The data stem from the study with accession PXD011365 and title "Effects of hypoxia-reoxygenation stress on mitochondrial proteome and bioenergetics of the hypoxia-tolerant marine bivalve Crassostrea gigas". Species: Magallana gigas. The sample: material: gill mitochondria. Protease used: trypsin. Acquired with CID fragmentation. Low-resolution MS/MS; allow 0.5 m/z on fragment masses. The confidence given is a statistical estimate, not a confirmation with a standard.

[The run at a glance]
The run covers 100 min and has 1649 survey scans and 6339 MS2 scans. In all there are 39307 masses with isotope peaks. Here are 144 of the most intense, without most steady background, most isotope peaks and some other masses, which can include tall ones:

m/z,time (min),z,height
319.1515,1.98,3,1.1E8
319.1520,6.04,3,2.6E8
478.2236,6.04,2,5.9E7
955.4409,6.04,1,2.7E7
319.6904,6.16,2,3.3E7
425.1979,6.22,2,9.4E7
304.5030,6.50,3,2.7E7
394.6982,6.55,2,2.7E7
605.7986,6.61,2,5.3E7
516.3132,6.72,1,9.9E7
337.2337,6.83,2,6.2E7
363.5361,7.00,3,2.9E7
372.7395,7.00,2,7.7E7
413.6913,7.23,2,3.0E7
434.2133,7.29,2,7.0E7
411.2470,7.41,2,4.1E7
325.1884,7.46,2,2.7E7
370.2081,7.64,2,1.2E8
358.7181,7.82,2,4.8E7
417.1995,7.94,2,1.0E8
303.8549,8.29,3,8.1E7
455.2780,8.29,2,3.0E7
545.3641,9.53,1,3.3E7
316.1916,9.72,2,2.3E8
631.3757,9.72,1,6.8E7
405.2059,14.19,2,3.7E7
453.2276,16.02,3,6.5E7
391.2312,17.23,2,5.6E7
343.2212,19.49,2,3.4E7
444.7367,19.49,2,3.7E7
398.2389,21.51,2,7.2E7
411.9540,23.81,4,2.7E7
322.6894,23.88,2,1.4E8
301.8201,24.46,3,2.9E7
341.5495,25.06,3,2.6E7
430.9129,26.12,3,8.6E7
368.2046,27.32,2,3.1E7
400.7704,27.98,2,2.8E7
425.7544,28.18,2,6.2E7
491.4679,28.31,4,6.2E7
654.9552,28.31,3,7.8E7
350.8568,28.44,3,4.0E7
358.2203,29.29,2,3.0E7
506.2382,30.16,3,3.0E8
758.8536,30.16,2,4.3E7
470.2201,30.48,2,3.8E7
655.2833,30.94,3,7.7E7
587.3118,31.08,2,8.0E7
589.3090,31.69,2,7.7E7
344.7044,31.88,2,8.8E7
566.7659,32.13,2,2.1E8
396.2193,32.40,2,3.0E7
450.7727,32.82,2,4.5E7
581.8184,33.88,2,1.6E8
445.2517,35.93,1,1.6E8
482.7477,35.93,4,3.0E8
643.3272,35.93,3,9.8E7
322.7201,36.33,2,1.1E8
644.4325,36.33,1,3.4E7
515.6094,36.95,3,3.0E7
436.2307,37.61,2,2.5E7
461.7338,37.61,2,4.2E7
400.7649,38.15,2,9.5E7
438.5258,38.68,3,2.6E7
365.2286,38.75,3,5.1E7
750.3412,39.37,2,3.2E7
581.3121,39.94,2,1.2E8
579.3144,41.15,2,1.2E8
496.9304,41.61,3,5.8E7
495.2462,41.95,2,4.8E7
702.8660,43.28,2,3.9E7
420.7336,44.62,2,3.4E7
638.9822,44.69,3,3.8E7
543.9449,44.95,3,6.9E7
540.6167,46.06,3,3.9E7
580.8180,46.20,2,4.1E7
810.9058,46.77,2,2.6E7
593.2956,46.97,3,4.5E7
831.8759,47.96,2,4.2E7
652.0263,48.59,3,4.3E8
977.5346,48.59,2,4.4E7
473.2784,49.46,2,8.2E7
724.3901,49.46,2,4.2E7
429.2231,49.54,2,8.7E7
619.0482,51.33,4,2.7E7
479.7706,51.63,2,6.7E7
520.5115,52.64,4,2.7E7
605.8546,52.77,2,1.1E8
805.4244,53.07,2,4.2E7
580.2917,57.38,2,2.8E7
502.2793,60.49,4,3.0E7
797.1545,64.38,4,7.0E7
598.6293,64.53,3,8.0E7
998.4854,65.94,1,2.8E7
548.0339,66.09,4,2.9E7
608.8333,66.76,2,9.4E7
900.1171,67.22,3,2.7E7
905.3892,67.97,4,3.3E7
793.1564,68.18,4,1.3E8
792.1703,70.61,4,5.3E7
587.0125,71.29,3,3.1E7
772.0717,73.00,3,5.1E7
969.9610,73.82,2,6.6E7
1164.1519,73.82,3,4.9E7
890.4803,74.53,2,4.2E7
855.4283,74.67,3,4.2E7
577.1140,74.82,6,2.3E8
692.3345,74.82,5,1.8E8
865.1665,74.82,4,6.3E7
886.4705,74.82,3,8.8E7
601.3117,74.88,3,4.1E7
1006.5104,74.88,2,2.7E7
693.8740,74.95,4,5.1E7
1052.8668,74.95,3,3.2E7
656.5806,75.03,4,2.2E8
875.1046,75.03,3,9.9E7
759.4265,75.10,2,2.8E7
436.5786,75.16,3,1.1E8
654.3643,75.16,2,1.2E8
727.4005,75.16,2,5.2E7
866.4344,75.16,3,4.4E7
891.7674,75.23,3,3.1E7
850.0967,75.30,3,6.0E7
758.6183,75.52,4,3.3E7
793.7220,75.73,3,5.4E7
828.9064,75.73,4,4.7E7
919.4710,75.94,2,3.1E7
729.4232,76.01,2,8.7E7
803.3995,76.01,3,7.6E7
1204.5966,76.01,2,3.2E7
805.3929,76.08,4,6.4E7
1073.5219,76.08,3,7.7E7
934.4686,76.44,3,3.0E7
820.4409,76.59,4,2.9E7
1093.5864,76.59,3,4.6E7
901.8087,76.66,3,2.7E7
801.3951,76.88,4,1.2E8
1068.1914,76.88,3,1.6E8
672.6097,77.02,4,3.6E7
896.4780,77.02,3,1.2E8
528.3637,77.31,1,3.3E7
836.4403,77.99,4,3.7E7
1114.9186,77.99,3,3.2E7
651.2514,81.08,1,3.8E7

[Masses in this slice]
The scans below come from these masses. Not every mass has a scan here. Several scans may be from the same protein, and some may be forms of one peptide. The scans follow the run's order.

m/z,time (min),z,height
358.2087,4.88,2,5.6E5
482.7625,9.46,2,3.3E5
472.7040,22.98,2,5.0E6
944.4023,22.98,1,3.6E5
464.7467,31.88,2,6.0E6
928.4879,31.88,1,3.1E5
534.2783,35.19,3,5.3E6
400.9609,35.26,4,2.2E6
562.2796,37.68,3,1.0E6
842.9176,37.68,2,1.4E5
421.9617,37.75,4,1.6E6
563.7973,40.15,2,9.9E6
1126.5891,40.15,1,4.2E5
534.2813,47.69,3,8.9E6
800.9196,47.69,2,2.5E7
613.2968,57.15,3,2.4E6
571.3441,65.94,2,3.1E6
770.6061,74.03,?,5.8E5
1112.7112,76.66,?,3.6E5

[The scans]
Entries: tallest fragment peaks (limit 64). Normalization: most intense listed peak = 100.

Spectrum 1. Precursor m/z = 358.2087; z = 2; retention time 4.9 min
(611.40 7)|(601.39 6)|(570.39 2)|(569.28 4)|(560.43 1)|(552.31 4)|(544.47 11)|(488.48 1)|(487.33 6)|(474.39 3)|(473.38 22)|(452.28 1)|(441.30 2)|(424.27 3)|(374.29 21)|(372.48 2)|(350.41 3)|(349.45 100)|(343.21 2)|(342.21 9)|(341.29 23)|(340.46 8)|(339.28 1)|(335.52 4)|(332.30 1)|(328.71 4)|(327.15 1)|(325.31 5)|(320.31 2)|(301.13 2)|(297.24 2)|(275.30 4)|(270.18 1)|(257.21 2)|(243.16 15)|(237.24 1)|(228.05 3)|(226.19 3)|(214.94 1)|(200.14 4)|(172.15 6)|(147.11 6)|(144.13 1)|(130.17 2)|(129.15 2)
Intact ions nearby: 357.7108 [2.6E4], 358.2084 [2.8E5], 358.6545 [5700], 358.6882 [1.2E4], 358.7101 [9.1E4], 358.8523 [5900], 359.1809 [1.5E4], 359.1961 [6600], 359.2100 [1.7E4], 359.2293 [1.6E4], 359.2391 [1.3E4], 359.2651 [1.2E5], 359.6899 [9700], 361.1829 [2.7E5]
Sequences that fit:
- NGAVVQK	0.99
From: Alanine--glyoxylate aminotransferase (A0A8W8JU58, Magallana gigas)
Ion assignments:
mz,ion
147.11,y1
275.30,y2
374.29,y3
473.38,y4
544.47,y5
601.39,y6
172.15,b2
243.16,b3
441.30,b5
569.28,b6
129.15,y1-H2O
226.19,b3-NH3
424.27,b5-NH3
552.31,b6-NH3
349.45,prec-H2O^2
474.39,y4 13C
570.39,b6 13C

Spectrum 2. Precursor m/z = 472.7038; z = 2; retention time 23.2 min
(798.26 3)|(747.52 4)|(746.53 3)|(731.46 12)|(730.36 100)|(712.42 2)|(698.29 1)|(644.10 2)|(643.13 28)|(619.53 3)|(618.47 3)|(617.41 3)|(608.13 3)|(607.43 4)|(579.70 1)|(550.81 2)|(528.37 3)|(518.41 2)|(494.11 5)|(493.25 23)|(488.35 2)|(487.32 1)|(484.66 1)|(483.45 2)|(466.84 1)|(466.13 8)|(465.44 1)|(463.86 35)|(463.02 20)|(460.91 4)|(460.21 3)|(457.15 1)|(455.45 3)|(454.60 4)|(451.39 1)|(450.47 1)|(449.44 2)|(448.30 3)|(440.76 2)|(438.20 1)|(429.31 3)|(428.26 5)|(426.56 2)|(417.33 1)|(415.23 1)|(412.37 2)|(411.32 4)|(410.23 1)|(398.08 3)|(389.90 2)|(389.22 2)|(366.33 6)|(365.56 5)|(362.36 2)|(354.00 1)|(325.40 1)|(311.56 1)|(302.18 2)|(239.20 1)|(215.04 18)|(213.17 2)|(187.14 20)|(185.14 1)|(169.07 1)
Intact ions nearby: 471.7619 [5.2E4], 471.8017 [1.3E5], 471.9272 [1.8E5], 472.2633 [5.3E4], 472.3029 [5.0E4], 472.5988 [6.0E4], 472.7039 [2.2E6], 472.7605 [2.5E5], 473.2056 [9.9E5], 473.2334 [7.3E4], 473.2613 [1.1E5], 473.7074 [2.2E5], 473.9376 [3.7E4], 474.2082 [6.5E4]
Sequences that fit:
- DVSDYAM[Oxidation]K	0.98
From: Alanine--glyoxylate aminotransferase (A0A8W8JU58, Magallana gigas)
Ion assignments:
mz,ion
528.37,y4
643.13,y5
730.36,y6
215.04,b2
798.26,b7
187.14,a2
463.86,prec-H2O^2
644.10,y5 13C
731.46,y6 13C

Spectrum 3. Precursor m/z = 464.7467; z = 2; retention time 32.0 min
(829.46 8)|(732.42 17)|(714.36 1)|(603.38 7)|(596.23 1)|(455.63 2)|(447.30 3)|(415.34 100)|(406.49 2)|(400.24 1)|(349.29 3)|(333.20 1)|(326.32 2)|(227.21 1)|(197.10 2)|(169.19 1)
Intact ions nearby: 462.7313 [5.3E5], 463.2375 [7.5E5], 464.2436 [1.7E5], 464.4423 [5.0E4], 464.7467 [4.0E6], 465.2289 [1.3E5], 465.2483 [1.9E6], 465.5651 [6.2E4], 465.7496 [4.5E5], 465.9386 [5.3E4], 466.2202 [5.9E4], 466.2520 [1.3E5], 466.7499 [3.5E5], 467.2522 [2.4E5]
Sequences that fit:
- VPEGVNWK	0.99
From: Alanine--glyoxylate aminotransferase (A0A8W8JU58, Magallana gigas)
Ion assignments:
mz,ion
333.20,y2
447.30,y3
603.38,y5
732.42,y6
829.46,y7
415.34,y7^2
714.36,y6-H2O
169.19,a2
455.63,prec-H2O^2

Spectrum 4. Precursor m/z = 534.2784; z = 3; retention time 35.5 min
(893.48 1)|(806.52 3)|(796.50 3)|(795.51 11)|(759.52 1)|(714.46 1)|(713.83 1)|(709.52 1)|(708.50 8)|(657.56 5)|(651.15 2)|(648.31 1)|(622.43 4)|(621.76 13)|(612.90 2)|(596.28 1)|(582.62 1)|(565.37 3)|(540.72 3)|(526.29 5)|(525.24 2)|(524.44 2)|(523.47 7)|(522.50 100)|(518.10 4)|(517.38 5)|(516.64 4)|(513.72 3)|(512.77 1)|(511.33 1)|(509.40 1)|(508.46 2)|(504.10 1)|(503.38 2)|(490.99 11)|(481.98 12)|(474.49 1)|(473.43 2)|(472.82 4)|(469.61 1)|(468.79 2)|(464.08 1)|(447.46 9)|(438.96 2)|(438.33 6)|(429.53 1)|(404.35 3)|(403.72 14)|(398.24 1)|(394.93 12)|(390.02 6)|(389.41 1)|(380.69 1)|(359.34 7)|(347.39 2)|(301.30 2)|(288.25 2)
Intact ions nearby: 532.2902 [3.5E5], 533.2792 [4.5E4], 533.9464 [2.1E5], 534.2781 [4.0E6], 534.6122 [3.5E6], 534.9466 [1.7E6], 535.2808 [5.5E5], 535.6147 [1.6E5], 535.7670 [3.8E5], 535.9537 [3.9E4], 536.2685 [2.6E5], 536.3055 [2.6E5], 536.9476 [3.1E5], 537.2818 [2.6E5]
Sequences that fit:
- YHHTGPISSVYAIR	0.99
From: Alanine--glyoxylate aminotransferase (A0A8W8JU58, Magallana gigas)
Ion assignments:
mz,ion
359.34,y3
522.50,y4
708.50,y6
795.51,y7
651.15,y12^2
438.33,b3
806.52,b7
403.72,b7^2
447.46,b8^2
490.99,b9^2
621.76,b11^2
657.56,b12^2
394.93,b7-H2O^2
481.98,b9-H2O^2
523.47,y4 13C
709.52,y6 13C
796.50,y7 13C

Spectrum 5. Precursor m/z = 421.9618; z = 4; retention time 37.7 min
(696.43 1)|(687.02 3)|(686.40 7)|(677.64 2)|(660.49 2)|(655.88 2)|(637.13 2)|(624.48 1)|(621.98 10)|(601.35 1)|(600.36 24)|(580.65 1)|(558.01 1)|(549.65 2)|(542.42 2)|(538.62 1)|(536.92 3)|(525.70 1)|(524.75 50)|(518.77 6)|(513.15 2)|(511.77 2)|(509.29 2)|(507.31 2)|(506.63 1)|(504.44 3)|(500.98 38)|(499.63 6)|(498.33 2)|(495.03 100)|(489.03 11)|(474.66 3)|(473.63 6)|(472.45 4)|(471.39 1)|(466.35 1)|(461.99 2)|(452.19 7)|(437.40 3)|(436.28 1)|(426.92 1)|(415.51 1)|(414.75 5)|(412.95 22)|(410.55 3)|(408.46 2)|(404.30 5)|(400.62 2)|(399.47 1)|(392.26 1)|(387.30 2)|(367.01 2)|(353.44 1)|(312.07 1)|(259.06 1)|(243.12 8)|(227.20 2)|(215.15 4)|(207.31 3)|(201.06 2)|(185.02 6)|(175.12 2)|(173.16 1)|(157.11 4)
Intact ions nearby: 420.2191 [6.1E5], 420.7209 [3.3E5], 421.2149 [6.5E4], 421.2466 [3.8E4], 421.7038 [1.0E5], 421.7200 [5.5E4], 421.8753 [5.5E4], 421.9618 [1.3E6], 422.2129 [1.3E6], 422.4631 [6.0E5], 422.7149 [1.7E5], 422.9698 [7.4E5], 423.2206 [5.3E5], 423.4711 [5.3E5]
Sequences that fit:
- LAEEGLEKSWETHR	0.99
From: Alanine--glyoxylate aminotransferase (A0A8W8JU58, Magallana gigas)
Ion assignments:
mz,ion
175.12,y1
412.95,y3
536.92,y8^2
621.98,y10^2
686.40,y11^2
500.98,y12^3
524.75,y13^3
185.02,b2
495.03,y12-H2O^3

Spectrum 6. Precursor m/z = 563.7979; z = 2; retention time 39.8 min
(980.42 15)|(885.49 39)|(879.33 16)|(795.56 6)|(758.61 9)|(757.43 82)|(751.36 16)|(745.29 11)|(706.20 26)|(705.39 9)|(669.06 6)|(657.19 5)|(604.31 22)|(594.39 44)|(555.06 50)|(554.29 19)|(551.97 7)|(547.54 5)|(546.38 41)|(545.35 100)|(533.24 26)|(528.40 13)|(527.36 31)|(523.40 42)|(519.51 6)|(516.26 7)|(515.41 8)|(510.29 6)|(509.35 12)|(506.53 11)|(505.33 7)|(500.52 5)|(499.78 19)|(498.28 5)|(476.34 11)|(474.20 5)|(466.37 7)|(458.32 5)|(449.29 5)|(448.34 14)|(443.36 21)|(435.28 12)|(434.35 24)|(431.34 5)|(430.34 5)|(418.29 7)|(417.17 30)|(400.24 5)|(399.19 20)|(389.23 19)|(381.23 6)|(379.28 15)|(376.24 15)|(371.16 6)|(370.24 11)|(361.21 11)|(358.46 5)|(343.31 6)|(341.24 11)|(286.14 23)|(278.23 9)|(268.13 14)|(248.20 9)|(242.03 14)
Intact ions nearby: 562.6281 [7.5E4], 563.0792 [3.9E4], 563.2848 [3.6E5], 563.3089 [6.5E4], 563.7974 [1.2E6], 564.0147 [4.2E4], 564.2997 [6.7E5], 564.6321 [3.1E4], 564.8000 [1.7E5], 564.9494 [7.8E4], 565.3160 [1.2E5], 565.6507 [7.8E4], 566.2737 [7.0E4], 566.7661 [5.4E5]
Sequences that fit:
- AGIQYAFQTK	0.99
From: Alanine--glyoxylate aminotransferase (A0A8W8JU58, Magallana gigas)
Ion assignments:
mz,ion
248.20,y2
376.24,y3
523.40,y4
594.39,y5
757.43,y6
379.28,y6^2
885.49,y7
443.36,y7^2
499.78,y8^2
242.03,b3
370.24,b4
533.24,b5
604.31,b6
751.36,b7
879.33,b8
980.42,b9
515.41,b5-H2O
555.06,prec-H2O^2
758.61,y6 13C

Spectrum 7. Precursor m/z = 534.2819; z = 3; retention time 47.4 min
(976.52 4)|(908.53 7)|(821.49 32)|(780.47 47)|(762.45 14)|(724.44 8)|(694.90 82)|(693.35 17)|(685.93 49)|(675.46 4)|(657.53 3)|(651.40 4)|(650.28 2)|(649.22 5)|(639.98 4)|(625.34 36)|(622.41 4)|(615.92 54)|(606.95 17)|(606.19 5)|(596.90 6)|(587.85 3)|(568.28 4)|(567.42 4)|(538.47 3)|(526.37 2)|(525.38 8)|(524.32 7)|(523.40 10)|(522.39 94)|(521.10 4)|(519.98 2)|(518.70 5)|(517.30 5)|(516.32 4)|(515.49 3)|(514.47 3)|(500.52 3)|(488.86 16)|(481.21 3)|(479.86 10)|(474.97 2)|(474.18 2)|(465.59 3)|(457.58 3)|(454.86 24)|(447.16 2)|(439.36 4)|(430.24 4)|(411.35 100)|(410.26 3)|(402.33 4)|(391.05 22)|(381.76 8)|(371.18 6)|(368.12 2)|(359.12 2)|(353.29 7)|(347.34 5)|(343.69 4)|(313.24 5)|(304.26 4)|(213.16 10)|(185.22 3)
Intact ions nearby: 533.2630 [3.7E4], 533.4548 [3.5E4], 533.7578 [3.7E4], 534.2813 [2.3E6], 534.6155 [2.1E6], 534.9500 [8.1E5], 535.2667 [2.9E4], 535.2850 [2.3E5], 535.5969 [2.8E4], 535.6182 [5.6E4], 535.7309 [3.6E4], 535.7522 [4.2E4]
Sequences that fit:
- VLSAPPGASPVSFSER	0.99
From: Alanine--glyoxylate aminotransferase (A0A8W8JU58, Magallana gigas)
Ion assignments:
mz,ion
304.26,y2
625.34,y5
724.44,y6
821.49,y7
411.35,y7^2
908.53,y8
454.86,y8^2
567.42,y11^2
615.92,y12^2
651.40,y13^2
694.90,y14^2
213.16,b2
371.18,b4
622.41,b7
693.35,b8
347.34,b8^2
780.47,b9
391.05,b9^2
439.36,b10^2
976.52,b11
488.86,b11^2
606.95,y12-H2O^2
685.93,y14-H2O^2
353.29,b4-H2O
675.46,b8-H2O
762.45,b9-H2O
381.76,b9-H2O^2
479.86,b11-H2O^2
185.22,a2

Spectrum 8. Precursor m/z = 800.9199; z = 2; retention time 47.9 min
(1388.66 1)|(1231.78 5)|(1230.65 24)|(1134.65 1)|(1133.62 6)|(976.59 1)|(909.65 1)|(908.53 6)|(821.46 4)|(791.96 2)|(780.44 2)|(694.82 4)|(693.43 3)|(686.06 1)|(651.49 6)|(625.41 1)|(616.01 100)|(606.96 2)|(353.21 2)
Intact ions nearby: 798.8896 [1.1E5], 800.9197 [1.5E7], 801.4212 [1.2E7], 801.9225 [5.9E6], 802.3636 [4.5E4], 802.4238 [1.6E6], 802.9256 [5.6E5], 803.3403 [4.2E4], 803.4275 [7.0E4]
The same neutral mass as scan 7, at another charge and at about the same time. The peaks in common include scan 7's b9, b11, y5, y7, y8, y12^2, y13^2 and y14^2.
Sequences that fit:
- VLSAPPGASPVSFSER	0.90
From: Alanine--glyoxylate aminotransferase (A0A8W8JU58, Magallana gigas)
Ion assignments:
mz,ion
625.41,y5
821.46,y7
908.53,y8
1133.62,y11
1230.65,y12
616.01,y12^2
651.49,y13^2
694.82,y14^2
693.43,b8
780.44,b9
976.59,b11
606.96,y12-H2O^2
353.21,b4-H2O
909.65,y8 13C
1134.65,y11 13C
1231.78,y12 13C

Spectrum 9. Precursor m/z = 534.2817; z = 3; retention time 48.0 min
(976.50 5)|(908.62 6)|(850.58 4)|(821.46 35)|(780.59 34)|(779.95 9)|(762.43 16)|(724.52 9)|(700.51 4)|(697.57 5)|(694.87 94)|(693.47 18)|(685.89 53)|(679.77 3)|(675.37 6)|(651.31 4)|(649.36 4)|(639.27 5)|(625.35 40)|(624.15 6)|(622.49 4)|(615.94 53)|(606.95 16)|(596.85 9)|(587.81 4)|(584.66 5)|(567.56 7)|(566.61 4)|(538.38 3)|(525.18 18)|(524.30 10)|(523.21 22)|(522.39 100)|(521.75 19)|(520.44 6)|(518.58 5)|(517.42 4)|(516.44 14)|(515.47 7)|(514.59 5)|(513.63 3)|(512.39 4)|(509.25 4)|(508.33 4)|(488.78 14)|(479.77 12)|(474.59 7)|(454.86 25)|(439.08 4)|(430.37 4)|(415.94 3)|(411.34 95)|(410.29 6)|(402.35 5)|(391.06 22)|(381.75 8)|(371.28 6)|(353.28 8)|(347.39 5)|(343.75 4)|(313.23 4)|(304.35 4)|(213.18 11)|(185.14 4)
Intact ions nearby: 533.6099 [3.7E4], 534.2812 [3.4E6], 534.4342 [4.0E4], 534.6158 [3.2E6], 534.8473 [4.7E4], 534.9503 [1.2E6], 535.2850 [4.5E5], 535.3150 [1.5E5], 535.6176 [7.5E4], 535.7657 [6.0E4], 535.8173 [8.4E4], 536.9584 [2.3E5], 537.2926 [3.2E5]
The same precursor as scan 7. The peaks in common include that scan's y6, y7, y7^2, y8, y8^2, y11^2, y12^2 and y14^2.
Sequences that fit:
- VLSAPPGASPVSFSER	0.99
From: Alanine--glyoxylate aminotransferase (A0A8W8JU58, Magallana gigas)
Ion assignments:
mz,ion
304.35,y2
538.38,y4
625.35,y5
724.52,y6
821.46,y7
411.34,y7^2
908.62,y8
454.86,y8^2
567.56,y11^2
615.94,y12^2
694.87,y14^2
213.18,b2
371.28,b4
622.49,b7
693.47,b8
347.39,b8^2
780.59,b9
976.50,b11
488.78,b11^2
649.36,b14^2
606.95,y12-H2O^2
685.89,y14-H2O^2
353.28,b4-H2O
762.43,b9-H2O
479.77,b11-H2O^2
596.85,b13-H2O^2
185.14,a2
391.06,b9^2 or y3

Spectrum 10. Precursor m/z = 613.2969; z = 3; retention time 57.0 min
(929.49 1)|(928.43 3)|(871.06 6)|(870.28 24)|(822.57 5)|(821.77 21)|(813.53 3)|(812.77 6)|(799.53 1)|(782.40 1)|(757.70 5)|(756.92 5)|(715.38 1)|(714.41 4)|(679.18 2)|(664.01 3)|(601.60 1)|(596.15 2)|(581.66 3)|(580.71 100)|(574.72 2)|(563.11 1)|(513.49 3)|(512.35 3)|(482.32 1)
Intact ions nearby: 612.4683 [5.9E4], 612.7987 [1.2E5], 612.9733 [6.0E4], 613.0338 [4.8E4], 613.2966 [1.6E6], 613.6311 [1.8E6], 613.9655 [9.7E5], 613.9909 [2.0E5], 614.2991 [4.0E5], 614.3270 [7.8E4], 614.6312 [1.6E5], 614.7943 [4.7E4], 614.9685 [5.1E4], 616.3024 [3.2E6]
Sequences that fit:
- VPEGVNWKDVSDYAMK	0.75
- VPEGVNWKDVSDFAM[Oxidation]K	0.25
The fragments do not clearly separate these candidates.
From: Alanine--glyoxylate aminotransferase (A0A8W8JU58, Magallana gigas), if the peptide is right
Ion assignments for the first candidate:
mz,ion
512.35,y4
714.41,y6
928.43,y8
756.92,y13^2
821.77,y14^2
870.28,y15^2
580.71,y15^3
513.49,b9^2
664.01,b12^2
715.38,y6 13C
929.49,y8 13C

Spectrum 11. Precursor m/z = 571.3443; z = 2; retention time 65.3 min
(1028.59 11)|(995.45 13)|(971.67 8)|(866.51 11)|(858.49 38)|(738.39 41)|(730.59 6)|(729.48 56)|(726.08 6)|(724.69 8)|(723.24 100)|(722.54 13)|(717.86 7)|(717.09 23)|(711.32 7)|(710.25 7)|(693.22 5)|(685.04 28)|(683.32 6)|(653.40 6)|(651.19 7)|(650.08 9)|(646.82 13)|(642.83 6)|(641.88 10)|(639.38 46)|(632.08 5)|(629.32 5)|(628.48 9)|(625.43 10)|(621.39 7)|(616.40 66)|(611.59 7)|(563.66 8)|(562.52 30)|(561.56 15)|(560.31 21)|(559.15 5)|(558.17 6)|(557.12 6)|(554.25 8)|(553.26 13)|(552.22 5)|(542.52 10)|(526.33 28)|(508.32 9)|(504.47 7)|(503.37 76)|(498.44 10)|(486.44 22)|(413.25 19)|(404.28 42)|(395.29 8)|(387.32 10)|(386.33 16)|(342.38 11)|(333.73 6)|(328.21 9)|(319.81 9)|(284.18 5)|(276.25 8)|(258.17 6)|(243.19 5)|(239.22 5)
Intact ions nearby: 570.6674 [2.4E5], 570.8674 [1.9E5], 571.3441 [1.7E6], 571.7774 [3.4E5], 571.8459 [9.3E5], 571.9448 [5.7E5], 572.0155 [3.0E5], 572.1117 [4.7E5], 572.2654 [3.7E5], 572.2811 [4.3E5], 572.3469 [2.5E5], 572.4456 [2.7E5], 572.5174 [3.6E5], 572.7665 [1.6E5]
Sequences that fit:
- LGLELLVQEK	0.99
From: Alanine--glyoxylate aminotransferase (A0A8W8JU58, Magallana gigas)
Ion assignments:
mz,ion
276.25,y2
404.28,y3
503.37,y4
616.40,y5
729.48,y6
858.49,y7
971.67,y8
486.44,y8^2
1028.59,y9
284.18,b3
413.25,b4
526.33,b5
639.38,b6
738.39,b7
866.51,b8
995.45,b9
258.17,y2-H2O
395.29,b4-H2O
508.32,b5-H2O
621.39,b6-H2O
562.52,prec-H2O^2
504.47,y4 13C
730.59,y6 13C

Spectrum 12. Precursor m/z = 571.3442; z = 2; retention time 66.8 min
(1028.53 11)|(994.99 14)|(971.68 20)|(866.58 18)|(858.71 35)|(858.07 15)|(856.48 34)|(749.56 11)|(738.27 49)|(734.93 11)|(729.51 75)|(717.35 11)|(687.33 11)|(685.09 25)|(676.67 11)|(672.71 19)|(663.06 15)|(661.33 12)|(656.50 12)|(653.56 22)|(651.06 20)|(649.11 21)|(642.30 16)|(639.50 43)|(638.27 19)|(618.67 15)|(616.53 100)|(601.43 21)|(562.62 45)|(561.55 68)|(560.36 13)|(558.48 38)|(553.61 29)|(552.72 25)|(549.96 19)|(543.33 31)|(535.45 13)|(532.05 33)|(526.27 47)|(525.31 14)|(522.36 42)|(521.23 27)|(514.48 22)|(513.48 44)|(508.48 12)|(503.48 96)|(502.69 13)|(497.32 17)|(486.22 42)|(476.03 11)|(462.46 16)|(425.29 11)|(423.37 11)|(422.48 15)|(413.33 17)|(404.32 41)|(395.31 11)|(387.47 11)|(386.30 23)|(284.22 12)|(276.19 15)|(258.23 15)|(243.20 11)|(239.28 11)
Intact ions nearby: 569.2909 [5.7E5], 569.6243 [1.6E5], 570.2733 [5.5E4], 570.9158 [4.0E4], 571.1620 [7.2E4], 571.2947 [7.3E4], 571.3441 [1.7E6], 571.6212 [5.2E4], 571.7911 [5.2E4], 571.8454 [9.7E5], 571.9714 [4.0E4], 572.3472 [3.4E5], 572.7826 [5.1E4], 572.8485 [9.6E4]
Same precursor as scan 11, but 2 min later. The peaks in common include that scan's y2, y3, y4, y5, y6, y7, y8 and y9.
Sequences that fit:
- LGLELLVQEK	0.99
From: Alanine--glyoxylate aminotransferase (A0A8W8JU58, Magallana gigas)
Ion assignments:
mz,ion
276.19,y2
404.32,y3
503.48,y4
616.53,y5
729.51,y6
858.71,y7
971.68,y8
1028.53,y9
284.22,b3
413.33,b4
526.27,b5
639.50,b6
866.58,b8
258.23,y2-H2O
386.30,y3-H2O
395.31,b4-H2O
508.48,b5-H2O

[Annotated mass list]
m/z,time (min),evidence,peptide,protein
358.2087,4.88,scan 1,NGAVVQK,Alanine--glyoxylate aminotransferase (A0A8W8JU58)
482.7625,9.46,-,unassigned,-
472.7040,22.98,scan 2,DVSDYAM[Oxidation]K,Alanine--glyoxylate aminotransferase (A0A8W8JU58)
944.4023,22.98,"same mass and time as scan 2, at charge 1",DVSDYAM[Oxidation]K,Alanine--glyoxylate aminotransferase (A0A8W8JU58)
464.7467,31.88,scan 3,VPEGVNWK,Alanine--glyoxylate aminotransferase (A0A8W8JU58)
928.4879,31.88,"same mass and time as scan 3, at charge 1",VPEGVNWK,Alanine--glyoxylate aminotransferase (A0A8W8JU58)
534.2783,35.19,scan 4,YHHTGPISSVYAIR,Alanine--glyoxylate aminotransferase (A0A8W8JU58)
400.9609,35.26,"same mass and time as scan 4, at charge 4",YHHTGPISSVYAIR,Alanine--glyoxylate aminotransferase (A0A8W8JU58)
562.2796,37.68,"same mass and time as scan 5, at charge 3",LAEEGLEKSWETHR,Alanine--glyoxylate aminotransferase (A0A8W8JU58)
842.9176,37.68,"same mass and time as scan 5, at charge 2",LAEEGLEKSWETHR,Alanine--glyoxylate aminotransferase (A0A8W8JU58)
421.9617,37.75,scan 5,LAEEGLEKSWETHR,Alanine--glyoxylate aminotransferase (A0A8W8JU58)
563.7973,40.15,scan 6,AGIQYAFQTK,Alanine--glyoxylate aminotransferase (A0A8W8JU58)
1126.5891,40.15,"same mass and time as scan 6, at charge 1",AGIQYAFQTK,Alanine--glyoxylate aminotransferase (A0A8W8JU58)
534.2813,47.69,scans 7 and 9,VLSAPPGASPVSFSER,Alanine--glyoxylate aminotransferase (A0A8W8JU58)
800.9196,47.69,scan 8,VLSAPPGASPVSFSER,Alanine--glyoxylate aminotransferase (A0A8W8JU58)
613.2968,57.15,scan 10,VPEGVNWKDVSDYAMK (uncertain),"Alanine--glyoxylate aminotransferase (A0A8W8JU58), if the peptide is right"
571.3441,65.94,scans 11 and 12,LGLELLVQEK,Alanine--glyoxylate aminotransferase (A0A8W8JU58)
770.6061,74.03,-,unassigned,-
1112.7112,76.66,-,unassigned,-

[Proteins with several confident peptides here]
- Scans 1, 2, 3, 4, 5, 6, 7, 8, 9, 11 and 12: 8 peptides of Alanine--glyoxylate aminotransferase (A0A8W8JU58, Magallana gigas). These scans cover residues 98-107, 155-161, 246-261, 296-309, 315-328, 341-350 and 362-377 of its 431 residues. Scan 10 may belong here too.